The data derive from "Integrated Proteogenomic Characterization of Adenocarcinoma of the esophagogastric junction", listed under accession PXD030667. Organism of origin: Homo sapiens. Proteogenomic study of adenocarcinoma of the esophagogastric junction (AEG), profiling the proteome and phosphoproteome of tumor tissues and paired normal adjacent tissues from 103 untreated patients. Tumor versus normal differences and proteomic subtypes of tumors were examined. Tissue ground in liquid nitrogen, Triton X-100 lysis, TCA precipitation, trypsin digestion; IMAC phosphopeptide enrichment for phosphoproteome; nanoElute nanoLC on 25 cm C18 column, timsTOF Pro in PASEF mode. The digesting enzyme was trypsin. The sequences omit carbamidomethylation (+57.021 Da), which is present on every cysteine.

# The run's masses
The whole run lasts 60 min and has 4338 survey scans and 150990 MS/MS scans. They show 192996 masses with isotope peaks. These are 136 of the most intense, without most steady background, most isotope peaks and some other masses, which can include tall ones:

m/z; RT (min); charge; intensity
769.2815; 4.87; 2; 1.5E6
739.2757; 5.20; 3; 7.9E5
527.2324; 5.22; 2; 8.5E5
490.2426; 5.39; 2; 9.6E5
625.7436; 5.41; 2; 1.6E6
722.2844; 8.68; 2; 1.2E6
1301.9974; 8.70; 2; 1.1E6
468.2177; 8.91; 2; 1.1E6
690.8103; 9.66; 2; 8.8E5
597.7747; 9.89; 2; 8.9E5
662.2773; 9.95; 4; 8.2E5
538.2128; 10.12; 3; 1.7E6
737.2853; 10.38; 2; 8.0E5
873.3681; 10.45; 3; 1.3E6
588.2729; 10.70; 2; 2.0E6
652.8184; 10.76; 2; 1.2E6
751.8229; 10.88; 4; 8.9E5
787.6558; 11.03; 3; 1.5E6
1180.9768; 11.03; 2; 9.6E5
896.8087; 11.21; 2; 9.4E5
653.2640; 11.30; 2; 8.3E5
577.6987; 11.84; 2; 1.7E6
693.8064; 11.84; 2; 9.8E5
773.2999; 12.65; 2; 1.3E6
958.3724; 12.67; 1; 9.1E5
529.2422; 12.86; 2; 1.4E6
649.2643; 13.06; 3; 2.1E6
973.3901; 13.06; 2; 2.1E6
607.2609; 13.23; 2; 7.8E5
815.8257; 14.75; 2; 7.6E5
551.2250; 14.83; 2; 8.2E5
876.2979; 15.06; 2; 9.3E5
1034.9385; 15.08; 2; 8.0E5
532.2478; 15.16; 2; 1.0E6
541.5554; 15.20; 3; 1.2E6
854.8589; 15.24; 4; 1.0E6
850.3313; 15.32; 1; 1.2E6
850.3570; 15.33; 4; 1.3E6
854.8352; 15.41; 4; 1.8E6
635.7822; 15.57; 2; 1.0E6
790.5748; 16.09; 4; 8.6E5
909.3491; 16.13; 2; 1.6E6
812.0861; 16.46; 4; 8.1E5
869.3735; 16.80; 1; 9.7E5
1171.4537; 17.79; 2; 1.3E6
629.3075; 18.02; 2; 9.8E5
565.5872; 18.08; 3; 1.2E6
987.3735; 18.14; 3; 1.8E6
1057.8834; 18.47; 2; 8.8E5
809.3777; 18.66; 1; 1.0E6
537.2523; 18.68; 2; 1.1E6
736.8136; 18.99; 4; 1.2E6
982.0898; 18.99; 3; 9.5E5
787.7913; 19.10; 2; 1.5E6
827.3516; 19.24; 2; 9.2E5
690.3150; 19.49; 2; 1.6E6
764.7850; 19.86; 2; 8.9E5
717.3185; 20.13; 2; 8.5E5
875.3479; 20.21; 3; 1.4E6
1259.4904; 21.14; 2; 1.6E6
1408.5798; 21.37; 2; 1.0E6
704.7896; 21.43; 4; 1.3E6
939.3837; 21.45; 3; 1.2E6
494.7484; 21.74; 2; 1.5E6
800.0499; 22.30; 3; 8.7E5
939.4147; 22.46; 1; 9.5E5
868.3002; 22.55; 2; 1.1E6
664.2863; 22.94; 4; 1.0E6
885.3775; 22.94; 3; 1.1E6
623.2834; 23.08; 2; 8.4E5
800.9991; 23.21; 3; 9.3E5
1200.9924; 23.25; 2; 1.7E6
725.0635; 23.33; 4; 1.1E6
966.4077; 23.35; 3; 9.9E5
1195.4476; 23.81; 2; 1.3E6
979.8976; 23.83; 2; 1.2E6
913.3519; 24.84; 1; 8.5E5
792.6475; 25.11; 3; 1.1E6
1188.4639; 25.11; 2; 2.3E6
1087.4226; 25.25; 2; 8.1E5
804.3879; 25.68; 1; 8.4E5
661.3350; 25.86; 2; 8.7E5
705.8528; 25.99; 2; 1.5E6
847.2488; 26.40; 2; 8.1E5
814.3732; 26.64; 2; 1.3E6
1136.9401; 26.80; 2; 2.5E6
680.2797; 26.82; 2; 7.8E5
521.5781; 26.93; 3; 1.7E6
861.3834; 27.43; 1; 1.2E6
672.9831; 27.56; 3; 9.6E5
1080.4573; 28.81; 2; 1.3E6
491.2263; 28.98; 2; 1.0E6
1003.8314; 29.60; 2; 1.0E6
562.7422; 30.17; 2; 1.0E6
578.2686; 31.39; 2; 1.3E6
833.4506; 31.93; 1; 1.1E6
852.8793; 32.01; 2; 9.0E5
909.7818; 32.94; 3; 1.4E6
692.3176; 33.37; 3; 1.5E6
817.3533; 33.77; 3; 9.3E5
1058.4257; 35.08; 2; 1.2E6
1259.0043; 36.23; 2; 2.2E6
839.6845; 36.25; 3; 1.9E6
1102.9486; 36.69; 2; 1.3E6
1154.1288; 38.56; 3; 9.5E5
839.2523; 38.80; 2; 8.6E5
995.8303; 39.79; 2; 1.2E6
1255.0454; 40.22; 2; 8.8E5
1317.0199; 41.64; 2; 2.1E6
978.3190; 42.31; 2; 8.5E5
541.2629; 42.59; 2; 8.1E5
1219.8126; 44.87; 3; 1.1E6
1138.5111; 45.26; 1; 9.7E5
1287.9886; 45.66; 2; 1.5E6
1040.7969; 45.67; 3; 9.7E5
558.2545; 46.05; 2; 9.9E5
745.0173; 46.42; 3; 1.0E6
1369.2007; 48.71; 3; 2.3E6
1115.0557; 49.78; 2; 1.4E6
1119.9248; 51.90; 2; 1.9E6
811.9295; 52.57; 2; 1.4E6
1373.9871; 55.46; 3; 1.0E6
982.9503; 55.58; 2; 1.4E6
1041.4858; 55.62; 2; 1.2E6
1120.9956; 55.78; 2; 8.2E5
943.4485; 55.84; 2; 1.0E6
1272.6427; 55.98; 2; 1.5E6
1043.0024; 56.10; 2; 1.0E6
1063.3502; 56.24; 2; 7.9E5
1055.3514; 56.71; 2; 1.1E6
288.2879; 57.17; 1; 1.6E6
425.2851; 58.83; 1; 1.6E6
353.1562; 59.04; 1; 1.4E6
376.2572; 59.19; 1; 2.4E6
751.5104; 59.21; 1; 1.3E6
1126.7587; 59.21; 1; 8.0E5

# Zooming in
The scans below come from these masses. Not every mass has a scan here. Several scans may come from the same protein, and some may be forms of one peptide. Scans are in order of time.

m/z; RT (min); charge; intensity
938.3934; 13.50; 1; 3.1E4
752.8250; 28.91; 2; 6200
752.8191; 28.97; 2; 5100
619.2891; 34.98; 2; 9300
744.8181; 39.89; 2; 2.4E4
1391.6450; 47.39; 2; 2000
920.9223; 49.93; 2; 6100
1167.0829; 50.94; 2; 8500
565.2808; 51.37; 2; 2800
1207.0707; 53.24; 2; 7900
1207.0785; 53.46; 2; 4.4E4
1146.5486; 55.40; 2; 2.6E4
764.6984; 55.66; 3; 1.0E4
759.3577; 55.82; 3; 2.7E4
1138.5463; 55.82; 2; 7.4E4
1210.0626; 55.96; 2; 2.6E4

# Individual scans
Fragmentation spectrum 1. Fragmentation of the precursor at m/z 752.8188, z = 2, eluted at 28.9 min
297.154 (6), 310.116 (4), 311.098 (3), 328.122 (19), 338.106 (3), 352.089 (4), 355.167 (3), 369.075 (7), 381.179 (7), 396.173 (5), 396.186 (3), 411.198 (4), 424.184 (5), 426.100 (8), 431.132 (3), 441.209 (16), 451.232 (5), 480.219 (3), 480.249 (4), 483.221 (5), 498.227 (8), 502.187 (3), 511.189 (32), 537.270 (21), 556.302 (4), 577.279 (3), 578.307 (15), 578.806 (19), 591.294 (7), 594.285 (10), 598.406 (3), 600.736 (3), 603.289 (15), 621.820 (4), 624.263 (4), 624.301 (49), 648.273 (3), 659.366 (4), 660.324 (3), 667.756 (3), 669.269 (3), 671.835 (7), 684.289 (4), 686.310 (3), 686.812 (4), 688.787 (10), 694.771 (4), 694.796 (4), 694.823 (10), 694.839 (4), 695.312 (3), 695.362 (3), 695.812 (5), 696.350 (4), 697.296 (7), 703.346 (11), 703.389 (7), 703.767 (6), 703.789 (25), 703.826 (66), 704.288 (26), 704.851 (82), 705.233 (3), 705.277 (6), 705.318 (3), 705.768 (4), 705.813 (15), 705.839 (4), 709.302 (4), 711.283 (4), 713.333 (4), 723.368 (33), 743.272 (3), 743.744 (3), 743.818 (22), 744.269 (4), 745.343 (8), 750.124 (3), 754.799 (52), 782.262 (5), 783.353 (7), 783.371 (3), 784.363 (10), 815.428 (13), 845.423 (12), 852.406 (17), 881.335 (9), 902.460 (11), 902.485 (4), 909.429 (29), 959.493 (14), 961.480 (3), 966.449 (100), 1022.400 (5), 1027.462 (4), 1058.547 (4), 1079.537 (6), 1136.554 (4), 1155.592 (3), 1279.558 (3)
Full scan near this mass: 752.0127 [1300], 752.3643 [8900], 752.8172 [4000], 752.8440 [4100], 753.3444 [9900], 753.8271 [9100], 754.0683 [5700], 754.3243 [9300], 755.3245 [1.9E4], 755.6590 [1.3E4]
Peaks accounted for: b4-98 = 328.122 | b3 = 369.075 | y3 = 381.179 | b4 = 426.100 | b5-98 = 441.209 | y4 = 480.249 | b6-98 = 498.227 | y5 = 537.270 | y13-98^2 = 603.289 | y6 = 624.301 | y7-64 = 659.366 | y14-98^2 = 660.324 | b8-98 = 684.289 | precursor-98^2 = 703.826 | y14^2 = 709.302 | y7 = 723.368 | precursor-18^2 = 743.818 | b8 = 782.262 | b9-98 = 783.371 | y8 = 852.406 | b9 = 881.335 | y10-64 = 902.460 | y9 = 909.429 | y10 = 966.449 | y11 = 1079.537 | y12 = 1136.554
Best hit: SNS[Phospho]GLGGEVSGVM[Oxidation]SK - 85% / S[Phospho]NSGLGGEVSGVM[Oxidation]SK - 10%
These differ only in where the modification sits.
From: LIM domain-containing protein 1 (LIMD1, Q9UGP4)

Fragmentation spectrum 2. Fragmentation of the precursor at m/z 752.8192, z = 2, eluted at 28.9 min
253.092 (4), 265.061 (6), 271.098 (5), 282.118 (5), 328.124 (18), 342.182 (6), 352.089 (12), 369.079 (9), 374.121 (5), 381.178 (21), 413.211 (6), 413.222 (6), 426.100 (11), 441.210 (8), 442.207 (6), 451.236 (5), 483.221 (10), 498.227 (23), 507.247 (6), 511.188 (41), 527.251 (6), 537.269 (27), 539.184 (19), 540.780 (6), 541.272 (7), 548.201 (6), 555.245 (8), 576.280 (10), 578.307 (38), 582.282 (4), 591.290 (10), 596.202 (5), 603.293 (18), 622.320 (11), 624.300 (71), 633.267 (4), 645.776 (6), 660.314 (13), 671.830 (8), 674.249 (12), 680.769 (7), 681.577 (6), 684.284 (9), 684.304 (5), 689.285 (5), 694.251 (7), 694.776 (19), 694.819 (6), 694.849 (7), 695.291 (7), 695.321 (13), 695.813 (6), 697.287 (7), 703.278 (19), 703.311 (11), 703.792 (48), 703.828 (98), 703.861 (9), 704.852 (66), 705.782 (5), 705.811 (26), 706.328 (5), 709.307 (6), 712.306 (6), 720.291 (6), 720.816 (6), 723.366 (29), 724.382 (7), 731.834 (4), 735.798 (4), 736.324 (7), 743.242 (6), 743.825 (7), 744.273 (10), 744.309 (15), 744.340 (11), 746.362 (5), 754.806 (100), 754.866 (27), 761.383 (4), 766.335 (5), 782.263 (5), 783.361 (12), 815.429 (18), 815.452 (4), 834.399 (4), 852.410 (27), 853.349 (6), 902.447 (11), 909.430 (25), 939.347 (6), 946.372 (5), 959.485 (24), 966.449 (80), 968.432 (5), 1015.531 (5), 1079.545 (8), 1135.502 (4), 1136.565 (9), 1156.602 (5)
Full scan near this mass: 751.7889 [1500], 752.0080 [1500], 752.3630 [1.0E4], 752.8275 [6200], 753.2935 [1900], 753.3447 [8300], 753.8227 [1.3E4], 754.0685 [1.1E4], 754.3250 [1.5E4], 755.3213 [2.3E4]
The same precursor as scan 1 and at about the same time. The peaks in common include scan 1's y6, y7, y8, y9, y10, y11, y12 and y14^2.
Peaks accounted for: b4-98 = 328.124 | b3 = 369.079 | y3 = 381.178 | b4 = 426.100 | b5-98 = 441.210 | b6-98 = 498.227 | a5 = 511.188 | y5 = 537.269 | b5 = 539.184 | b7-98 = 555.245 | b6 = 596.202 | y13-98^2 = 603.293 | y6 = 624.300 | y14-98^2 = 660.314 | precursor-98^2 = 703.828 | y14^2 = 709.307 | precursor-64^2 = 720.816 | y7 = 723.366 | precursor-18^2 = 743.825 | precursor-17^2 = 744.309 | b8 = 782.263 | b9-98 = 783.361 | y8-18 = 834.399 | y8 = 852.410 | y9 = 909.430 | y10 = 966.449 | y11-64 = 1015.531 | y11 = 1079.545 | y12 = 1136.565
Best hit: SNS[Phospho]GLGGEVSGVM[Oxidation]SK - 95%
From: LIM domain-containing protein 1 (LIMD1, Q9UGP4)

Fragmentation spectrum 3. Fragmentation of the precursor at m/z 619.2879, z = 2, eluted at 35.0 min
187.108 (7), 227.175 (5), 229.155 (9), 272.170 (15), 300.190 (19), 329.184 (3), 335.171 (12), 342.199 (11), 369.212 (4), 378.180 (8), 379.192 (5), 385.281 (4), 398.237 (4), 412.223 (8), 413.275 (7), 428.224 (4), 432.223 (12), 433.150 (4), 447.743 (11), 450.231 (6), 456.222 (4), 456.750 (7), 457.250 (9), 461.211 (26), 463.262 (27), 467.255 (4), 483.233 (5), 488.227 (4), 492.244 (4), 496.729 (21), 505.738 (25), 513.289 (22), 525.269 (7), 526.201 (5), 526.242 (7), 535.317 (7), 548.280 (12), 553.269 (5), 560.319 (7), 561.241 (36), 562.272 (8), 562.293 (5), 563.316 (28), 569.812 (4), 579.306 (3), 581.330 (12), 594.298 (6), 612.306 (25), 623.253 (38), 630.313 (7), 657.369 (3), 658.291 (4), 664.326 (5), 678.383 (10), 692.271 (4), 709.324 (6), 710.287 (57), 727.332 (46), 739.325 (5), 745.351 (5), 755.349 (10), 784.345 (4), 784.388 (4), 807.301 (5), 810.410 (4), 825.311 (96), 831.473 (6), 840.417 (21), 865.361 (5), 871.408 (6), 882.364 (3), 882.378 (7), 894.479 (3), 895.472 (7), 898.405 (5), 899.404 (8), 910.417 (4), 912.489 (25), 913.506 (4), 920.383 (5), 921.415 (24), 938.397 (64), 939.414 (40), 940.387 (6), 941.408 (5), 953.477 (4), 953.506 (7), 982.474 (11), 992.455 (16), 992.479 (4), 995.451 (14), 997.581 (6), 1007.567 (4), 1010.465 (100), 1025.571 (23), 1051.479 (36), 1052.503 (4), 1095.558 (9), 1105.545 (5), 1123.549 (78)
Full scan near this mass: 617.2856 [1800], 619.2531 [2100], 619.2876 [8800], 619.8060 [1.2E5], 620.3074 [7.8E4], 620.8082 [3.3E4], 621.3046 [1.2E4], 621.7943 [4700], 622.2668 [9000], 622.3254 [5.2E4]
Peaks accounted for: b2 = 187.108 | y2 = 272.170 | b3 = 300.190 | int(LLD) = 342.199 | a4 = 385.281 | b4 = 413.275 | y4-98 = 428.224 | y4 = 526.201 | y9^2 = 526.242 | y6-98 = 612.306 | y5 = 623.253 | y6-18 = 692.271 | y6 = 710.287 | y7-98 = 727.332 | y7-18 = 807.301 | y7 = 825.311 | y8-98 = 840.417 | y8-18 = 920.383 | y8 = 938.397 | y9-98 = 953.506 | y9 = 1051.479
Best hit: SVLLDSPSS[Phospho]PR - 80% / SVLLDSPS[Phospho]SPR - 20%
These differ only in where the modification sits.
From: LIM domain-containing protein 1 (LIMD1, Q9UGP4)

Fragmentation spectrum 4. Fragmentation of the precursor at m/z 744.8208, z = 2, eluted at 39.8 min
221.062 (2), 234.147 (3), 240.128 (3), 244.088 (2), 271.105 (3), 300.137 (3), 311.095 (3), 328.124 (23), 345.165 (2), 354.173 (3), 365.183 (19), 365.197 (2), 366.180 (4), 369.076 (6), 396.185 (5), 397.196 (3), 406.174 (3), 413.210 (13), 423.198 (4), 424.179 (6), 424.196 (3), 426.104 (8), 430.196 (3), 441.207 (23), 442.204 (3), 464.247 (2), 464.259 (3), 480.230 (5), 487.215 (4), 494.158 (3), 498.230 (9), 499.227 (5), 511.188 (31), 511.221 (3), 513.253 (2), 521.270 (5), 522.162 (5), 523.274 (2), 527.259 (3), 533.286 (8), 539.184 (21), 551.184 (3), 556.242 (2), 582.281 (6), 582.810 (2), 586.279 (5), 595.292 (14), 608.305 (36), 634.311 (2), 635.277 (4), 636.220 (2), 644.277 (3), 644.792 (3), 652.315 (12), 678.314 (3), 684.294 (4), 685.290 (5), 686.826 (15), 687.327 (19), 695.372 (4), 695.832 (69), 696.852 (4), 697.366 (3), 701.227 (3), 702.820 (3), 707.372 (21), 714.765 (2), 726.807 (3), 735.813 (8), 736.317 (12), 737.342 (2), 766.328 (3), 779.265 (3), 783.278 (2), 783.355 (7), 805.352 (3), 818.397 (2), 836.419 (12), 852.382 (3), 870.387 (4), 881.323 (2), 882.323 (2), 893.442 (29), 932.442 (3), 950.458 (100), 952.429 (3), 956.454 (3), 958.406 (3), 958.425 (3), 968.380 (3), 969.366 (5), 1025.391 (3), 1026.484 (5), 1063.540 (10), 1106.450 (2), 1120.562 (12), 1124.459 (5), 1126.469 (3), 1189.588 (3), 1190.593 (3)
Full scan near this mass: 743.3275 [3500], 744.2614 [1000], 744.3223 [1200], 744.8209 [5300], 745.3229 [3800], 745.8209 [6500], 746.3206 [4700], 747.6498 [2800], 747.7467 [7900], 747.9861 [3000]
Compared with scan 1, the neutral mass is about 16.00 Da lighter. Recurring here: that scan's b3, b4 and b9. Shifted by that mass: that scan's y3 to 365.183, y4 to 464.259, y5 to 521.270, y6 to 608.305, y7 to 707.372.
Peaks accounted for: y2 = 234.147 | b3-98 = 271.105 | b4-98 = 328.124 | y3 = 365.183 | b3 = 369.076 | b4 = 426.104 | b5-98 = 441.207 | y4 = 464.259 | b6-98 = 498.230 | a5 = 511.188 | y5 = 521.270 | b5-17 = 522.162 | y11-18^2 = 523.274 | b5 = 539.184 | y13-98^2 = 595.292 | y6 = 608.305 | y13-18^2 = 635.277 | y13^2 = 644.277 | y14-98^2 = 652.315 | b8-98 = 684.294 | precursor-98^2 = 695.832 | y7 = 707.372 | precursor-18^2 = 735.813 | precursor-17^2 = 736.317 | b9-98 = 783.355 | y8-18 = 818.397 | y8 = 836.419 | b10-98 = 870.387 | b9 = 881.323 | b9 iso1 = 882.323 | y9 = 893.442 | y10-18 = 932.442 | y10 = 950.458 | b10 = 968.380 | b11 = 1025.391 | b12-98 = 1026.484 | y11 = 1063.540 | b12-18 = 1106.450 | y12 = 1120.562 | b12 = 1124.459 | y13-98 = 1189.588 | y13-98 iso1 = 1190.593
Best hit: SNS[Phospho]GLGGEVSGVMSK - 95% / S[Phospho]NSGLGGEVSGVMSK - 5%
These differ only in where the modification sits.
From: LIM domain-containing protein 1 (LIMD1, Q9UGP4)

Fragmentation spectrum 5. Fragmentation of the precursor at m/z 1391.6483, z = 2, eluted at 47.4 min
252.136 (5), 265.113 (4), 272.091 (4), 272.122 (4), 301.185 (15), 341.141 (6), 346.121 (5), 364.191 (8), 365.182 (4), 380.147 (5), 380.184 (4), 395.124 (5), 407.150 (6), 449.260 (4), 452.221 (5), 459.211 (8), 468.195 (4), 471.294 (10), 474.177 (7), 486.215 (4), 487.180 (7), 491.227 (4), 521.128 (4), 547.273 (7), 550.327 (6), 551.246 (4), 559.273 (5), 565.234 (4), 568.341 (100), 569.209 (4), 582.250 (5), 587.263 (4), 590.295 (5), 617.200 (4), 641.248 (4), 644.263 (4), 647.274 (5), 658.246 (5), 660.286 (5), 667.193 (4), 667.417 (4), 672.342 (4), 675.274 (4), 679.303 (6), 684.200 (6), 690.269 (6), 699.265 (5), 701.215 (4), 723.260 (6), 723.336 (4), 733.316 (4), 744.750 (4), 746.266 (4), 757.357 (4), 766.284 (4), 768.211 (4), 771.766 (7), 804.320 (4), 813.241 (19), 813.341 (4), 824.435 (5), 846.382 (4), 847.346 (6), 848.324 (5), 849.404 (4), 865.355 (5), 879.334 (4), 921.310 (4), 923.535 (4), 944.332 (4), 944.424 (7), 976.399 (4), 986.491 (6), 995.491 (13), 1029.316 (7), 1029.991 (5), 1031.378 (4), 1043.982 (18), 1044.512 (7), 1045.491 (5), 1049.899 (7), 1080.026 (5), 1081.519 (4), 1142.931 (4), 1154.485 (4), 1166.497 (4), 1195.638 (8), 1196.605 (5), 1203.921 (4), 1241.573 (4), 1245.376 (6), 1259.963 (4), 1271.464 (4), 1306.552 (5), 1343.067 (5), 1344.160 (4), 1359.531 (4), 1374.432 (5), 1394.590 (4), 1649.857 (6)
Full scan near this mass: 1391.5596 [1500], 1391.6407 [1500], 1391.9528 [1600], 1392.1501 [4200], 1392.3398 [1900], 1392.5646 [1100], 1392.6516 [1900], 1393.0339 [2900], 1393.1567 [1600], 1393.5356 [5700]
Peaks accounted for: int(PSS) = 272.122 | y3 = 301.185 | b3 = 364.191 | y5 = 471.294 | y6 = 568.341 | y7 = 667.417 | y10 = 923.535 | y22^2 = 1043.982 | y13 = 1195.638 | b14 = 1359.531
Best hit: SYLSSSAPSSS[Phospho]PAGLDGSQQGAVPGLGPK - 35% / SYLSSSAPSS[Phospho]SPAGLDGSQQGAVPGLGPK - 10% / SYLSSSAPS[Phospho]SSPAGLDGSQQGAVPGLGPK - 5%
These differ only in where the modification sits.
From: LIM domain-containing protein 1 (LIMD1, Q9UGP4), if the peptide is right

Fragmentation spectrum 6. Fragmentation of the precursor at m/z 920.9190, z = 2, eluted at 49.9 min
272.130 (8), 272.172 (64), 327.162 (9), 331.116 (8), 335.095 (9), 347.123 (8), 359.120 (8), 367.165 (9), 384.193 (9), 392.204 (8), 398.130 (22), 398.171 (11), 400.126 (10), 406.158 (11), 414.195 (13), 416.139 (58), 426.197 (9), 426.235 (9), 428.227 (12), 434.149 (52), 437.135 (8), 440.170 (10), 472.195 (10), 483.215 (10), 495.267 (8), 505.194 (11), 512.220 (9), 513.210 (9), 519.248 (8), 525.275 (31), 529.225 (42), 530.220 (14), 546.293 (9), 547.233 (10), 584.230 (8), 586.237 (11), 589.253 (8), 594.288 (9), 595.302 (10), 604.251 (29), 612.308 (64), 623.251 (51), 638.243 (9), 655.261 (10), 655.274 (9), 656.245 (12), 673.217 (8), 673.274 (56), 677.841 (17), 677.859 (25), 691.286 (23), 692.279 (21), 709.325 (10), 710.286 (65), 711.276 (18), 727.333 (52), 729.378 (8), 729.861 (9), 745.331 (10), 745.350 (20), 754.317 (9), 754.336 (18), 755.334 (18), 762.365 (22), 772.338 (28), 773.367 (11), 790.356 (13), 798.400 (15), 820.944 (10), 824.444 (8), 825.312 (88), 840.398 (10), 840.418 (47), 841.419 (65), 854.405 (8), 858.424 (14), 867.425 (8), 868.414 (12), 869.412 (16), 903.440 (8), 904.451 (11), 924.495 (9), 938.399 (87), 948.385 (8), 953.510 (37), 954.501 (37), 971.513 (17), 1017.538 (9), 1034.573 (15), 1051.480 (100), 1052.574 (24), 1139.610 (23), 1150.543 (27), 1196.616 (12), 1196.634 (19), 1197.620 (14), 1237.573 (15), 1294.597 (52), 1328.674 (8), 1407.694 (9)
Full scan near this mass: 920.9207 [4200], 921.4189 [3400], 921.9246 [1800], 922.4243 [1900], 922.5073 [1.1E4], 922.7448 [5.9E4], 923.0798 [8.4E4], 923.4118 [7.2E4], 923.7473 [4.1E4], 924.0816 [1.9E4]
Peaks accounted for: y2 = 272.172 | b4 = 347.123 | a5 = 406.158 | b5-18 = 416.139 | y4-98 = 428.227 | b5 = 434.149 | y5-98 = 525.275 | b6-18 = 529.225 | b6 = 547.233 | b7-18 = 586.237 | b7 = 604.251 | y6-98 = 612.308 | y5 = 623.251 | b8-18 = 673.274 | b8 = 691.286 | y6-18 = 692.279 | y6 = 710.286 | y7-98 = 727.333 | a9 = 762.365 | b9-18 = 772.338 | b9 = 790.356 | y7 = 825.312 | y8-98 = 840.418 | y17-18^2 = 868.414 | b10 = 903.440 | y8 = 938.399 | y9-98 = 953.510 | y9 = 1051.480 | y10-98 = 1052.574 | y11-98 = 1139.610 | y10 = 1150.543 | y12-98 = 1196.634 | y11 = 1237.573 | y12 = 1294.597 | y13 = 1407.694
Best hit: SSDGSLGSVLLDSPSS[Phospho]PR - 95%
From: LIM domain-containing protein 1 (LIMD1, Q9UGP4)

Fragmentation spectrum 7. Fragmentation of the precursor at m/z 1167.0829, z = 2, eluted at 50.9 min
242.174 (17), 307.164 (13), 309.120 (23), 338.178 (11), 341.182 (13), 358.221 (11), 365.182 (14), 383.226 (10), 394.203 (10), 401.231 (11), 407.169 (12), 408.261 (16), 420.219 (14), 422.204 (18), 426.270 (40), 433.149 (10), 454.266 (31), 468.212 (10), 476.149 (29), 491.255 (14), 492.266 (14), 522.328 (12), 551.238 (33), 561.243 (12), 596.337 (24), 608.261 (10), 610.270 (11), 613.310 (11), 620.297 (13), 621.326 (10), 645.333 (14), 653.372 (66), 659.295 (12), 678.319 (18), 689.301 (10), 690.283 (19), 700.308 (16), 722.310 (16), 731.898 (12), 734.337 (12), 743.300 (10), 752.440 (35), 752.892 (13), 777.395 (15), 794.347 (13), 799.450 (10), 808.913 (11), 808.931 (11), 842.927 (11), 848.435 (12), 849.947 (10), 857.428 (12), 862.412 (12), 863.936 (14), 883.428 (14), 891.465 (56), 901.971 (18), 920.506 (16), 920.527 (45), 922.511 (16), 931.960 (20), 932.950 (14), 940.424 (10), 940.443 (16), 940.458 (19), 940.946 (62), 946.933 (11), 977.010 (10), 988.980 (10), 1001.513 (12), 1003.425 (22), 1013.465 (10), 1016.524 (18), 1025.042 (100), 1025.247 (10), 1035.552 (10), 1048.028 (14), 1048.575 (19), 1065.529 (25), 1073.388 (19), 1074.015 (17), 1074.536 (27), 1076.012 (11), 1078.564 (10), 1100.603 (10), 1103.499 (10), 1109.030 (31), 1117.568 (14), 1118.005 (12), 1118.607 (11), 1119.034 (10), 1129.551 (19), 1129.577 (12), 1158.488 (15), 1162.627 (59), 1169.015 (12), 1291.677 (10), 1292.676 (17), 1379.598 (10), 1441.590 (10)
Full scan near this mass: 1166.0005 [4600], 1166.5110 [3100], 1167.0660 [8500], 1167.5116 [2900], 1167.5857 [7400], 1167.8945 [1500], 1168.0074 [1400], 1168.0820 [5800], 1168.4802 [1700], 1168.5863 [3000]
Peaks accounted for: b4 = 341.182 | a5 = 426.270 | b5 = 454.266 | y6 = 653.372 | b7-18 = 700.308 | y7 = 752.440 | y17-98^2 = 842.927 | y17-17^2 = 883.428 | y18-98^2 = 891.465 | y9 = 920.527 | y18^2 = 940.458 | y21-98^2 = 1025.042 | y11 = 1048.575 | y21-17^2 = 1065.529 | y21^2 = 1074.015 | y22-17^2 = 1109.030 | y22^2 = 1117.568 | y12 = 1162.627 | y13 = 1291.677
Best hit: VSPGLPS[Phospho]PNLENGAPAVGPVQPR - 99%
From: LIM domain-containing protein 1 (LIMD1, Q9UGP4)

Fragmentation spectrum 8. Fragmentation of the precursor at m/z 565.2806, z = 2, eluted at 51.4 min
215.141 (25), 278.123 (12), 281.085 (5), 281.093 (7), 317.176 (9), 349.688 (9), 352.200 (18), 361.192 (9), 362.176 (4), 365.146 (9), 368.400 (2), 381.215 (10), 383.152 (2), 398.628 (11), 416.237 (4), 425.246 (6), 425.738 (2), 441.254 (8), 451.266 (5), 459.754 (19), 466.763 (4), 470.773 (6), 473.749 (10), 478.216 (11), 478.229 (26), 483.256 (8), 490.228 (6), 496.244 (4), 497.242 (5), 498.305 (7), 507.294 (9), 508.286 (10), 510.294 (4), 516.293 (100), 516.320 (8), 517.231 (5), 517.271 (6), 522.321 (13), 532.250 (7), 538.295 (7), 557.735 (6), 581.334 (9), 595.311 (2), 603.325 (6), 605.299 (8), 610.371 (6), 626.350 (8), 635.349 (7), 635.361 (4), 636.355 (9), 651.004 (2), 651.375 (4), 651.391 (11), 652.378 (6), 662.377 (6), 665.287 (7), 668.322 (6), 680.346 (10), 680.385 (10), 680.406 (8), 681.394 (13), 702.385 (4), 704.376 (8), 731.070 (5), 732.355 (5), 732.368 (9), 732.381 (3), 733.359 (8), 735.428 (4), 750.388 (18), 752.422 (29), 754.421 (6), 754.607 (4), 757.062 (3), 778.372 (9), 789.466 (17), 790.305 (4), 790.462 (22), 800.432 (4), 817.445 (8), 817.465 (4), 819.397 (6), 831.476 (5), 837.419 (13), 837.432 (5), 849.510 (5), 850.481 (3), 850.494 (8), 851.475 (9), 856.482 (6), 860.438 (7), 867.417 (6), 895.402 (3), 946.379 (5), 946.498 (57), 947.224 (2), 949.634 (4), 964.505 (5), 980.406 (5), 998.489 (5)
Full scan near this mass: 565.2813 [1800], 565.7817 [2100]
Peaks accounted for: y2 = 215.141 | b2 = 281.093 | y3 = 352.200 | b4-98 = 381.215 | y8-18^2 = 416.237 | y8^2 = 425.246 | y4 = 451.266 | y9-98^2 = 459.754 | precursor-98^2 = 516.293 | b6-98 = 581.334 | int(PTSLVH) = 635.349 | y6 = 651.375 | b7-98 = 680.406 | y7 = 752.422 | b7 = 778.372 | b8-98 = 817.465 | y8-18 = 831.476 | y9-18 = 998.489
Best hit: LS[Phospho]PTSLVHPV - 99%
From: LIM domain-containing protein 1 (LIMD1, Q9UGP4)

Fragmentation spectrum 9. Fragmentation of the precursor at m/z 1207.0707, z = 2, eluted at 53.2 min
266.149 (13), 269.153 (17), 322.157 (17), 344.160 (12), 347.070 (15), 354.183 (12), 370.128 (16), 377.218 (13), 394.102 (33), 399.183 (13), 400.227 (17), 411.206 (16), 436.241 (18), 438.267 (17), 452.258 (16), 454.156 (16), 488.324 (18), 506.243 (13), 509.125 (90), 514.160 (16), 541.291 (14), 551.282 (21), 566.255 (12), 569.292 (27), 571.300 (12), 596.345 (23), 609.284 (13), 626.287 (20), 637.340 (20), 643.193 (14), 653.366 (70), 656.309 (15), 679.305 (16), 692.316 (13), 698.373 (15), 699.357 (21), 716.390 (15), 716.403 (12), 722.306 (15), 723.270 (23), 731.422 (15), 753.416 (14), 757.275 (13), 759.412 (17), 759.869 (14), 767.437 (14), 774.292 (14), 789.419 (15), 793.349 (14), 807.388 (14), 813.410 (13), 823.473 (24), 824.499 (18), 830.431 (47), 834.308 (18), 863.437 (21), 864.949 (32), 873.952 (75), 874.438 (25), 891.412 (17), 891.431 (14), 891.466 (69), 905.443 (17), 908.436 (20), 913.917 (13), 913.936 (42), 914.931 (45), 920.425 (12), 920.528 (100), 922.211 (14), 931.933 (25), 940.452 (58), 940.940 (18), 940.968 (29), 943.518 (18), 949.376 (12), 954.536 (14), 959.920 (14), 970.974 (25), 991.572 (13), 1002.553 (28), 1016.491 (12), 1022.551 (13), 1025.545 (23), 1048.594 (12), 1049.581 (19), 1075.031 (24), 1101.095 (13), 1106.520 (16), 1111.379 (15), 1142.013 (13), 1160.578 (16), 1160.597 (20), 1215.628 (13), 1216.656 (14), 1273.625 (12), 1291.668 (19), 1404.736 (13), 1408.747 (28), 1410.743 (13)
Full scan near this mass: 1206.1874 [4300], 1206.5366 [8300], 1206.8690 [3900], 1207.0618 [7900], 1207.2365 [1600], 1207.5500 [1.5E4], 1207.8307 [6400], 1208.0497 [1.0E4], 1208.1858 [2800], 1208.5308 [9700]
Relative to scan 7, this peptide measures about 79.98 Da heavier. The peaks in common include that scan's y6, y9, y11, y13 and y18^2.
Peaks accounted for: b3-98 = 266.149 | y3 = 400.227 | y5 = 596.345 | y13-18^2 = 637.340 | y6 = 653.366 | y8 = 823.473 | y18-98^2 = 891.466 | y9 = 920.528 | y18-17^2 = 931.933 | y18^2 = 940.452 | y10 = 991.572 | y20-18^2 = 1016.491 | y11 = 1048.594 | y13 = 1291.668 | y14 = 1404.736
Best hit: VS[Phospho]PGLPS[Phospho]PNLENGAPAVGPVQPR - 99%
From: LIM domain-containing protein 1 (LIMD1, Q9UGP4)

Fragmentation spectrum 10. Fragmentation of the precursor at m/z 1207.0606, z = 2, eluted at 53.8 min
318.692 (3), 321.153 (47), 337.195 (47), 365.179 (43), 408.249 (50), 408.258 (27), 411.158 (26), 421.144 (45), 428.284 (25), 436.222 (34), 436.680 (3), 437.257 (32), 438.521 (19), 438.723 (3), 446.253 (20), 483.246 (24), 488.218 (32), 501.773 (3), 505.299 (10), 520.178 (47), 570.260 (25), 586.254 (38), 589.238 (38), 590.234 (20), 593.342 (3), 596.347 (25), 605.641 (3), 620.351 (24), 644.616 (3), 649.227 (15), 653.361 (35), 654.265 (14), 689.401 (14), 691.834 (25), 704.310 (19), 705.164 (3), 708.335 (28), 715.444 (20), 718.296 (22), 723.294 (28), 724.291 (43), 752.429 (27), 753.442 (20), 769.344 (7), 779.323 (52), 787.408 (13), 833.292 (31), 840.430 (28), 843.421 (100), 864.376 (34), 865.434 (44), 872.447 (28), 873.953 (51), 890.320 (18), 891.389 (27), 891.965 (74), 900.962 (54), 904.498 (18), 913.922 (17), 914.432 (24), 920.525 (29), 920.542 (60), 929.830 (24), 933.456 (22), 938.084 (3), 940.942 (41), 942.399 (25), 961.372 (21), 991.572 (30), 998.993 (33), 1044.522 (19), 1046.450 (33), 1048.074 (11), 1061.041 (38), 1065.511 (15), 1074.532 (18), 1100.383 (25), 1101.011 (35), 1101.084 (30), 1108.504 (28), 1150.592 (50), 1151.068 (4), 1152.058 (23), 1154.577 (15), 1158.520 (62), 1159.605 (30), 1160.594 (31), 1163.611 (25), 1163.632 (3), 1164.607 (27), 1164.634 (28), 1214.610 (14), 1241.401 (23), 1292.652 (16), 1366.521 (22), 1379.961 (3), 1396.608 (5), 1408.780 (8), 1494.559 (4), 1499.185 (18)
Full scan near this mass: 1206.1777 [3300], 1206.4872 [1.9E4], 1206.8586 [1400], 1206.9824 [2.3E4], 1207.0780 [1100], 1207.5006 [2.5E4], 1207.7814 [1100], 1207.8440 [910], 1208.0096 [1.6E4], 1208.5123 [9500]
The same precursor as scan 9. The peaks in common include scan 9's y5, y6, y9 and y10.
Peaks accounted for: b4 = 421.144 | y5 = 596.347 | y6 = 653.361 | y7 = 752.429 | y9 = 920.525 | y10 = 991.572 | y21-17^2 = 1065.511
Best hit: VS[Phospho]PGLPS[Phospho]PNLENGAPAVGPVQPR - 90%
From: LIM domain-containing protein 1 (LIMD1, Q9UGP4)

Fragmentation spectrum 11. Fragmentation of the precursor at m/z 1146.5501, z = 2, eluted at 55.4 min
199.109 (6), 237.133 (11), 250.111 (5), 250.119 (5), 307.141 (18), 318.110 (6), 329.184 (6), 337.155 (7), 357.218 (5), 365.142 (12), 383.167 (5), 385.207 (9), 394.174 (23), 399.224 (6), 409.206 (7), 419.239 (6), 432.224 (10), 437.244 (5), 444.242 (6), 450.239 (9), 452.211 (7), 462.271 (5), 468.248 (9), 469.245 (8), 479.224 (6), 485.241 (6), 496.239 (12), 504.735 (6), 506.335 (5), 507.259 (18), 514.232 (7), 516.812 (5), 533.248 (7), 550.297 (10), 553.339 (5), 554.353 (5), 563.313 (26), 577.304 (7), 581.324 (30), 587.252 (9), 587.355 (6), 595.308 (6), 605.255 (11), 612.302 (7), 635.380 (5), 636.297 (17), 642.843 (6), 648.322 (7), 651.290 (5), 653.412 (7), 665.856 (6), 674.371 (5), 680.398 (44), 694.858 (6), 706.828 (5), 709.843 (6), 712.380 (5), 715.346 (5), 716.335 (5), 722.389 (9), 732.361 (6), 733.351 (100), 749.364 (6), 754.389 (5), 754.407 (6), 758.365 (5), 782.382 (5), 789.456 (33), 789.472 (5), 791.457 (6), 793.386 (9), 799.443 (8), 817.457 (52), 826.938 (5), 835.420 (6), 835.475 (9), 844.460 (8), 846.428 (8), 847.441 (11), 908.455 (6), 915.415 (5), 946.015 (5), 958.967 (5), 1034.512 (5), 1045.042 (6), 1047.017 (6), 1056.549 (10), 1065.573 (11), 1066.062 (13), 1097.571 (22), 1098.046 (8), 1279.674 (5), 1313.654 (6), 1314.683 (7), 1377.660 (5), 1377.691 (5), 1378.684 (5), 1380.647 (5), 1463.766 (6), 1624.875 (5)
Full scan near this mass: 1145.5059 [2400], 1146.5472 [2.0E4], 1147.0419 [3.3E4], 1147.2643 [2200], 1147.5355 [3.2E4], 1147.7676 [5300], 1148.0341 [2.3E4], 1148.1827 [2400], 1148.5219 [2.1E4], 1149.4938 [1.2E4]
Peaks accounted for: y2 = 307.141 | y3 = 394.174 | b4 = 399.224 | b5-98 = 468.248 | y4 = 507.259 | b6-98 = 581.324 | y5 = 636.297 | b7-98 = 680.398 | y6-18 = 715.346 | y6-17 = 716.335 | y6 = 733.351 | y13-17^2 = 749.364 | b8-98 = 817.457 | y7 = 846.428 | b8 = 915.415 | y9 = 1034.512 | precursor-98^2 = 1097.571 | y12 = 1377.660
Best hit: LSPTS[Phospho]LVHPVM[Oxidation]STLPELSCK - 55% / LS[Phospho]PTSLVHPVM[Oxidation]STLPELSCK - 35% / LSPT[Phospho]SLVHPVM[Oxidation]STLPELSCK - 5%
These differ only in where the modification sits.
From: LIM domain-containing protein 1 (LIMD1, Q9UGP4)

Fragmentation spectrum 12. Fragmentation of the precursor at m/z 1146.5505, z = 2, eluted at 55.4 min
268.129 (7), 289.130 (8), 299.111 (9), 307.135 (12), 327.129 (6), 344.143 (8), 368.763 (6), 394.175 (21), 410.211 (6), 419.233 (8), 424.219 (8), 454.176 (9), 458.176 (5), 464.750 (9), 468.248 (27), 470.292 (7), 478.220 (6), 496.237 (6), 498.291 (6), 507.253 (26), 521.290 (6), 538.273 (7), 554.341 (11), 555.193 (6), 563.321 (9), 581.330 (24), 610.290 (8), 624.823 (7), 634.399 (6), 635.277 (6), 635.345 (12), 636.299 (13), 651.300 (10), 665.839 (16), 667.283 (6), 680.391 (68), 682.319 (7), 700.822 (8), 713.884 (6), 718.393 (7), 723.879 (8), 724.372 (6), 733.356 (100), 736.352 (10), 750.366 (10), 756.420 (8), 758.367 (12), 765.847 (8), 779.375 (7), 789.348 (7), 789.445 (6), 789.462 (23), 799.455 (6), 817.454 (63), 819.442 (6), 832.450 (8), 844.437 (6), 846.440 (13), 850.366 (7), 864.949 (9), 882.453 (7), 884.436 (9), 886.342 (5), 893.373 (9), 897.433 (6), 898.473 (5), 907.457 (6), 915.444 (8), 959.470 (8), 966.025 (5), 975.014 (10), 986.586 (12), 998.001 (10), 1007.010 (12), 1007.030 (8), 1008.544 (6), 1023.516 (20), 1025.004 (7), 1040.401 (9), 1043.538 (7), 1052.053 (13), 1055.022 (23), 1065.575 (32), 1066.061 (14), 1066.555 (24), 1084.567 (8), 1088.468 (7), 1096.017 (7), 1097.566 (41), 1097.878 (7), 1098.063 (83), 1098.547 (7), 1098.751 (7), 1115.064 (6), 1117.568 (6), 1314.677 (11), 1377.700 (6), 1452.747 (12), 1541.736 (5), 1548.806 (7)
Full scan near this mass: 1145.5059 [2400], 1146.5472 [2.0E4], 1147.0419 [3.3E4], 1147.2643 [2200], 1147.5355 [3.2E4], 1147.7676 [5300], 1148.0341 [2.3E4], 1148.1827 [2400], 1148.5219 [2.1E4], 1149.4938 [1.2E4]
Peaks accounted for: y3 = 394.175 | b5-98 = 468.248 | int(PTSLV) = 498.291 | y4 = 507.253 | b6-98 = 581.330 | y5 = 636.299 | b7-98 = 680.391 | y6 = 733.356 | b8-98 = 817.454 | b16-98^2 = 844.437 | y7 = 846.440 | b16-18^2 = 884.436 | b8-18 = 897.433 | y16-18^2 = 898.473 | y16^2 = 907.457 | b8 = 915.444 | y18-17^2 = 998.001 | precursor-98^2 = 1097.566 | precursor-98^2 iso1 = 1098.063 | y12 = 1377.700 | b14-18 = 1541.736
Best hit: LS[Phospho]PTSLVHPVM[Oxidation]STLPELSCK - 60% / LSPTS[Phospho]LVHPVM[Oxidation]STLPELSCK - 25% / LSPT[Phospho]SLVHPVM[Oxidation]STLPELSCK - 15%
These differ only in where the modification sits.
From: LIM domain-containing protein 1 (LIMD1, Q9UGP4)

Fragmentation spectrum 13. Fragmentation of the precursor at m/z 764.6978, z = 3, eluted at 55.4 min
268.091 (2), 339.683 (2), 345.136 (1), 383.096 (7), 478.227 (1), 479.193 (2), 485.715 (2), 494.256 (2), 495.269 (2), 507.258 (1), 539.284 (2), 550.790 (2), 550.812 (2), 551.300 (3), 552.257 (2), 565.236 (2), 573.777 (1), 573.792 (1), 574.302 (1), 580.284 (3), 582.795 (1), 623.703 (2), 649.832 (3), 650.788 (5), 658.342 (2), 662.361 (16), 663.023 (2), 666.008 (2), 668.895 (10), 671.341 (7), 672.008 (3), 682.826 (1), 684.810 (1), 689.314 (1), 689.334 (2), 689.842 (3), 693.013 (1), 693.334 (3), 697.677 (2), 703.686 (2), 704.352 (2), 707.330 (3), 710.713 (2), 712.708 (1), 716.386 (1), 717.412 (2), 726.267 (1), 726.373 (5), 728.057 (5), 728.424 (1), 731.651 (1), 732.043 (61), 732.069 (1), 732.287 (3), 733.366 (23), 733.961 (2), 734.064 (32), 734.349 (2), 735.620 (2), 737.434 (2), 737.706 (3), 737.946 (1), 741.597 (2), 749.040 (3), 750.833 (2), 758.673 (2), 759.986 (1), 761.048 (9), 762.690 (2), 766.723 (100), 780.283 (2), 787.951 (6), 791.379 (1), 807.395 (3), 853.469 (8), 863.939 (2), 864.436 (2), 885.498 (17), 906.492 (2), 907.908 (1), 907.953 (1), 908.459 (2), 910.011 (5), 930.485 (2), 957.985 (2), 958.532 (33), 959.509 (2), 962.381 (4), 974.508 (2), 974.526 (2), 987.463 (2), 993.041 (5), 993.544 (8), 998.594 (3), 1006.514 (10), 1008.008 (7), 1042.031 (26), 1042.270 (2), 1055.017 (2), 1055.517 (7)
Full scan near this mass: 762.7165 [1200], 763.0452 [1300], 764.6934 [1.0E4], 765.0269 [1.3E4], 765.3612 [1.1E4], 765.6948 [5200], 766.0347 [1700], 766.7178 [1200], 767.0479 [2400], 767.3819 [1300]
Peaks accounted for: b4 = 479.193 | y4 = 507.258 | y18^3 = 671.341 | y12^2 = 689.334 | y12^2 iso1 = 689.842 | precursor-98^3 = 732.043 | y6 = 733.366 | y14^2 = 807.395 | y15^2 = 863.939 | y15^2 iso1 = 864.436 | y17^2 = 957.985 | y18-64^2 = 974.508 | y18^2 = 1006.514
Best hit: LS[Phospho]PTSLVHPVM[Oxidation]STLPELSCK - 85%
From: LIM domain-containing protein 1 (LIMD1, Q9UGP4)

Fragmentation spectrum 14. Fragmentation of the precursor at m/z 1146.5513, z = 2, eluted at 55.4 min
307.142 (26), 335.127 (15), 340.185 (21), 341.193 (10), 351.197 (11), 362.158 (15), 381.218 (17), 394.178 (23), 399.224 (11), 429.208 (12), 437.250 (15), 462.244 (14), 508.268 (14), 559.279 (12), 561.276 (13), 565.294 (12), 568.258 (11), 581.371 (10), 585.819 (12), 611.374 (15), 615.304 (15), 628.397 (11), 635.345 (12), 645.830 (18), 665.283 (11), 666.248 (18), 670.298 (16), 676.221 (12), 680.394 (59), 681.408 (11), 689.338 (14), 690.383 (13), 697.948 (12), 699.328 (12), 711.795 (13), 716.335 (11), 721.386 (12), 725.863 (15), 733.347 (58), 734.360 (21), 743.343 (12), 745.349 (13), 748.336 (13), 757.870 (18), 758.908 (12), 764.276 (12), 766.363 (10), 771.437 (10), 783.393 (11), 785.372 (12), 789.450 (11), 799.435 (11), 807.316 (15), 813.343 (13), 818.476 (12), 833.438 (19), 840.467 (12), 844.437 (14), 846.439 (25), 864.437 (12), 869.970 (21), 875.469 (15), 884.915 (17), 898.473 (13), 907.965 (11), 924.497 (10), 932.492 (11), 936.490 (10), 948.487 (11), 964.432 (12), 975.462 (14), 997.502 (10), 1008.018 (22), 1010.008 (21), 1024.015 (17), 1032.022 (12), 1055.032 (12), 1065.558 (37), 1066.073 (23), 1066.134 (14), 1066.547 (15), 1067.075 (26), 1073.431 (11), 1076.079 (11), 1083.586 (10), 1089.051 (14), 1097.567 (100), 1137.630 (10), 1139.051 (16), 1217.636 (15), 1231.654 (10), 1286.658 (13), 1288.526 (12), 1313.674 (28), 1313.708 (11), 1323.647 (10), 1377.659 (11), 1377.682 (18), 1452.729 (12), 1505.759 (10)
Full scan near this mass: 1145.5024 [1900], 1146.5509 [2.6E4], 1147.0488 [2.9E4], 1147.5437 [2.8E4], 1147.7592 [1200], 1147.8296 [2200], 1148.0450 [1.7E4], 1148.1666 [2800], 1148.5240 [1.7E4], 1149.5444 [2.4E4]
Peaks accounted for: y2 = 307.142 | int(LPE) = 340.185 | b4-18 = 381.218 | y3 = 394.178 | b4 = 399.224 | b7-98 = 680.394 | y12^2 = 689.338 | y6-17 = 716.335 | y6 = 733.347 | y13^2 = 757.870 | b16-98^2 = 844.437 | y7 = 846.439 | y16-98^2 = 898.473 | y18-98^2 = 997.502 | precursor-98^2 = 1097.567 | y12-64 = 1313.674 | y12 = 1377.682
Best hit: LSPTS[Phospho]LVHPVM[Oxidation]STLPELSCK - 75% / LSPT[Phospho]SLVHPVM[Oxidation]STLPELSCK - 5% / LS[Phospho]PTSLVHPVM[Oxidation]STLPELSCK - 5%
These differ only in where the modification sits.
From: LIM domain-containing protein 1 (LIMD1, Q9UGP4)

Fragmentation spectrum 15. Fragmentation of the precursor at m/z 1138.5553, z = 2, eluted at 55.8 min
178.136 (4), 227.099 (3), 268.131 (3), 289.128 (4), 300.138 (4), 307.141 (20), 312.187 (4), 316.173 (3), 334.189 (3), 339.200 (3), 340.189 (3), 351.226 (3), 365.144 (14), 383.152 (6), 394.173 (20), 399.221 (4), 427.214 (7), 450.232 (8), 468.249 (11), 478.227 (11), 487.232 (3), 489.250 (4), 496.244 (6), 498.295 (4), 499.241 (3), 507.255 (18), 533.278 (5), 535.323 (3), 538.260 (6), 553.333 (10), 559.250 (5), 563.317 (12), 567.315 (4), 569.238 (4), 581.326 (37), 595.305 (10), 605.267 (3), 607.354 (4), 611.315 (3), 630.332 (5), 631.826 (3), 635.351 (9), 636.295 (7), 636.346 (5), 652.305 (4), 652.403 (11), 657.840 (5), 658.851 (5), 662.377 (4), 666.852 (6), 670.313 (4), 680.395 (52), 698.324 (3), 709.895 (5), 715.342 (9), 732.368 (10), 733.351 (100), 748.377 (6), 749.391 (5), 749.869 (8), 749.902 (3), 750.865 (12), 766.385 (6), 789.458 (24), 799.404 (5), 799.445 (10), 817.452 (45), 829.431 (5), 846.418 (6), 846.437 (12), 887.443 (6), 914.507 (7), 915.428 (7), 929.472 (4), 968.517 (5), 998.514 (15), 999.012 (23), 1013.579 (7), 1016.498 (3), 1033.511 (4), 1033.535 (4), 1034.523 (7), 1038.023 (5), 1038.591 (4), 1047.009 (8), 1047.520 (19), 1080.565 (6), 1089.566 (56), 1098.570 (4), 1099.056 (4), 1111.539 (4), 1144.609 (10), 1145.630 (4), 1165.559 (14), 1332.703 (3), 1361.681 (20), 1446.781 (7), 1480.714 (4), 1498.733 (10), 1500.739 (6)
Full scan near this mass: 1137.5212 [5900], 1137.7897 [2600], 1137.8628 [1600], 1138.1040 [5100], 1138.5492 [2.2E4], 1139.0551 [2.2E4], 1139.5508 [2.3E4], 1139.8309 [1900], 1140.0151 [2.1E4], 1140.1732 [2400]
Compared with scan 13, this peptide measures about 15.98 Da lighter. Shared peaks include that scan's y4 and y6. Moved by the same mass, divided by the ion's charge: scan 13's y14^2 to 799.404, y18^2 to 998.514.
Peaks accounted for: y2 = 307.141 | int(TLP) = 312.187 | y3 = 394.173 | int(PTSL) = 399.221 | int(PELS) = 427.214 | b5-98 = 468.249 | y4-18 = 489.250 | y4 = 507.255 | b6-98 = 581.326 | int(PTSLVH) = 635.351 | y5 = 636.295 | b13-98^2 = 666.852 | b7-98 = 680.395 | y6-18 = 715.342 | y6 = 733.351 | y13^2 = 749.869 | y14^2 = 799.404 | b8-98 = 817.452 | y7 = 846.437 | b9-98 = 914.507 | b8 = 915.428 | y8-18 = 929.472 | y18^2 = 998.514 | y18^2 iso1 = 999.012 | b10-98 = 1013.579 | y9-18 = 1016.498 | y9 = 1034.523 | precursor-98^2 = 1089.566 | b10 = 1111.539 | b11-98 = 1144.609 | y10 = 1165.559 | b13-98 = 1332.703 | y12 = 1361.681 | y13-18 = 1480.714 | y13 = 1498.733
Best hit: LS[Phospho]PTSLVHPVMSTLPELSCK - 70% / LSPTS[Phospho]LVHPVMSTLPELSCK - 25%
These differ only in where the modification sits.
From: LIM domain-containing protein 1 (LIMD1, Q9UGP4)

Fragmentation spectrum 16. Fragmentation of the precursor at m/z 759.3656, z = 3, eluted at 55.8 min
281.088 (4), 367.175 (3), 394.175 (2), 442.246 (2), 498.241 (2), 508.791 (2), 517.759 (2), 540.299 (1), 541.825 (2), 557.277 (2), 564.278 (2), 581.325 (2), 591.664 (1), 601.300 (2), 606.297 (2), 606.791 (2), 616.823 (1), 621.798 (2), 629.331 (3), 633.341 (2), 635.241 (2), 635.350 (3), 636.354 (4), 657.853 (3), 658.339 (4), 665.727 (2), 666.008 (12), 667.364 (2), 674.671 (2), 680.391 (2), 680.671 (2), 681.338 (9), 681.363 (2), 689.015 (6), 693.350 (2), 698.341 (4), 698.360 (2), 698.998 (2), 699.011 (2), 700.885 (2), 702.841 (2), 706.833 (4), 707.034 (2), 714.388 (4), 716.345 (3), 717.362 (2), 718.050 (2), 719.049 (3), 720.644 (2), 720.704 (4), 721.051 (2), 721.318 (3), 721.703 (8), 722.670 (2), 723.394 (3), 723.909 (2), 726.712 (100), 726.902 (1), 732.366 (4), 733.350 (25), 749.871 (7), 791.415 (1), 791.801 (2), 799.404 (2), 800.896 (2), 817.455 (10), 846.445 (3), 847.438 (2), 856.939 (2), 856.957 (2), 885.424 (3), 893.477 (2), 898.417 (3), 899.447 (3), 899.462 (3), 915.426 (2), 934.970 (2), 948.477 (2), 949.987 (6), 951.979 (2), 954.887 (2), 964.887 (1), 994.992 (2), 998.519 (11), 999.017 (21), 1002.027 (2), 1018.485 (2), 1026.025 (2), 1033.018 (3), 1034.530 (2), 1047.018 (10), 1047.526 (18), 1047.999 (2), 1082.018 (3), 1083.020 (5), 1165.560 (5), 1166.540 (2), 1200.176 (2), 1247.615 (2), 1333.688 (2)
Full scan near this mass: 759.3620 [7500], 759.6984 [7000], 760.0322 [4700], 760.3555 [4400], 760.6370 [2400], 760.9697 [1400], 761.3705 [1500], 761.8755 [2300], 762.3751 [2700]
Compared with scan 13, this peptide measures about 16.00 Da lighter. The peaks in common include that scan's y6. Shifted by that mass, divided by the ion's charge: that scan's y12^2 to 681.338, y14^2 to 799.404, y17^2 to 949.987, y18^2 to 998.519, y18^3 to 666.008.
Peaks accounted for: b2 = 281.088 | y6^2 = 367.175 | y3 = 394.175 | y9^2 = 517.759 | b6-98 = 581.325 | b11^2 = 621.798 | int(PVMSTL) = 629.331 | int(PTSLVH) = 635.350 | y18^3 = 666.008 | b7-98 = 680.391 | y12^2 = 681.338 | b13-18^2 = 706.833 | b14-98^2 = 723.394 | precursor-98^3 = 726.712 | y6 = 733.350 | y13^2 = 749.871 | y14^2 = 799.404 | b8-98 = 817.455 | y7 = 846.445 | y15-17^2 = 847.438 | b16^2 = 885.424 | y16^2 = 899.462 | b8 = 915.426 | y17^2 = 949.987 | y18^2 = 998.519 | y18^2 iso1 = 999.017 | y19-98^2 = 1033.018 | y9 = 1034.530 | y19^2 = 1082.018 | y10 = 1165.560 | y11-17 = 1247.615
Best hit: LS[Phospho]PTSLVHPVMSTLPELSCK - 99%
From: LIM domain-containing protein 1 (LIMD1, Q9UGP4)

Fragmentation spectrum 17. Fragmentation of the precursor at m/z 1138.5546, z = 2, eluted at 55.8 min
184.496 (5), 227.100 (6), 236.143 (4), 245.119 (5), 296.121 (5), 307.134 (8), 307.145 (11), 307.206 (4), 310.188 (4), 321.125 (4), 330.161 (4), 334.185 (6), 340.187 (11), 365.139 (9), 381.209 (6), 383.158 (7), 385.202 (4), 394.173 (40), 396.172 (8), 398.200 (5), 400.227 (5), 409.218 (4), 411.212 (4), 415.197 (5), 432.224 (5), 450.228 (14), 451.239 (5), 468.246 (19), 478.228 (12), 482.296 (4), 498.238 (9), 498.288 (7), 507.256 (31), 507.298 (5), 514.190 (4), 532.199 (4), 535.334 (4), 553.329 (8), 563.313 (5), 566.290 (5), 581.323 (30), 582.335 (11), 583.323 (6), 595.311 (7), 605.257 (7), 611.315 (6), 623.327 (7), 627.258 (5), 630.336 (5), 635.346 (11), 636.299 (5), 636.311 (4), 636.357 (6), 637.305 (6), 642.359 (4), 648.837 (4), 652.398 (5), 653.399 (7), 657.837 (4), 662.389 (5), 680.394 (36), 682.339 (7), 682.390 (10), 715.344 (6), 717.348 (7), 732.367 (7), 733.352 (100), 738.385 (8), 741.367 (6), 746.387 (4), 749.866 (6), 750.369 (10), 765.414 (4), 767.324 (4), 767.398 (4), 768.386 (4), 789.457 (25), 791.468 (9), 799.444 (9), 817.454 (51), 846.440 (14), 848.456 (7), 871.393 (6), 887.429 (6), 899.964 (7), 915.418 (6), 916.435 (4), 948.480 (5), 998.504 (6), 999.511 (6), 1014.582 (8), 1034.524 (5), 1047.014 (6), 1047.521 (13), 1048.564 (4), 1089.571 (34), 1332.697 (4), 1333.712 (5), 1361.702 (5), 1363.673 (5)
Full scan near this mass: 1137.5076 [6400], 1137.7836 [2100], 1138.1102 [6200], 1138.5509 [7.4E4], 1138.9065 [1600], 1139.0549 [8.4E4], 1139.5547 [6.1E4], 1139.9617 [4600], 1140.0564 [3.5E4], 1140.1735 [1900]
The same neutral mass as scan 16, at another charge and at about the same time. The peaks in common include that scan's b8, y3, y6, y7, y9, y13^2 and y18^2.
Peaks accounted for: int(PE) = 227.100 | y2 = 307.145 | int(VHP) = 334.185 | int(LPE) = 340.187 | b4-98 = 381.209 | y3 = 394.173 | int(PVMS) = 415.197 | b5-98 = 468.246 | int(PTSLV) = 498.288 | y4 = 507.256 | b10-98^2 = 507.298 | b6-98 = 581.323 | int(PTSLVH) = 635.346 | y5 = 636.299 | b7-98 = 680.394 | y6-18 = 715.344 | y6 = 733.352 | y13-17^2 = 741.367 | y13^2 = 749.866 | y13^2 iso1 = 750.369 | b8-98 = 817.454 | y7 = 846.440 | a8 = 887.429 | b8 = 915.418 | y18^2 = 998.504 | y9 = 1034.524 | precursor-98^2 = 1089.571 | b13-98 = 1332.697 | b13-98 iso1 = 1333.712 | y12 = 1361.702
Best hit: LS[Phospho]PTSLVHPVMSTLPELSCK - 75% / LSPTS[Phospho]LVHPVMSTLPELSCK - 15% / LSPT[Phospho]SLVHPVMSTLPELSCK - 5%
These differ only in where the modification sits.
From: LIM domain-containing protein 1 (LIMD1, Q9UGP4)

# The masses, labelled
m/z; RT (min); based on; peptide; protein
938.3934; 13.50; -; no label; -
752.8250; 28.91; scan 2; SNS[Phospho]GLGGEVSGVM[Oxidation]SK; LIMD1
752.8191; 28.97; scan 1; SNS[Phospho]GLGGEVSGVM[Oxidation]SK (site uncertain); LIMD1
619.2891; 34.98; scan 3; SVLLDSPSS[Phospho]PR (site uncertain); LIMD1
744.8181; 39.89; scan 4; SNS[Phospho]GLGGEVSGVMSK (site uncertain); LIMD1
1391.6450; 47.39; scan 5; SYLSSSAPSSS[Phospho]PAGLDGSQQGAVPGLGPK (only a guess); LIMD1, if the peptide is right
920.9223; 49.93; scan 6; SSDGSLGSVLLDSPSS[Phospho]PR; LIMD1
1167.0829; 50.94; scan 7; VSPGLPS[Phospho]PNLENGAPAVGPVQPR; LIMD1
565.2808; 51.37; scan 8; LS[Phospho]PTSLVHPV; LIMD1
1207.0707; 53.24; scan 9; VS[Phospho]PGLPS[Phospho]PNLENGAPAVGPVQPR; LIMD1
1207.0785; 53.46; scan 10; VS[Phospho]PGLPS[Phospho]PNLENGAPAVGPVQPR; LIMD1
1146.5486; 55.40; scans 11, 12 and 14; LSPTS[Phospho]LVHPVM[Oxidation]STLPELSCK (site uncertain); LIMD1
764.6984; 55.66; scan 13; LS[Phospho]PTSLVHPVM[Oxidation]STLPELSCK; LIMD1
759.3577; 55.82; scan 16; LS[Phospho]PTSLVHPVMSTLPELSCK; LIMD1
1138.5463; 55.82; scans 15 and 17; LS[Phospho]PTSLVHPVMSTLPELSCK (site uncertain); LIMD1
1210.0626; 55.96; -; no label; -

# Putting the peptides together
- Scans 1, 2, 3, 4, 6, 7, 8, 9, 10, 11, 12, 13, 14, 15, 16 and 17: 6 peptides of LIM domain-containing protein 1 (LIMD1, Q9UGP4). These scans cover residues 271-293, 314-328, 383-402 and 409-426 of its 676 residues. Scan 5 may belong here too.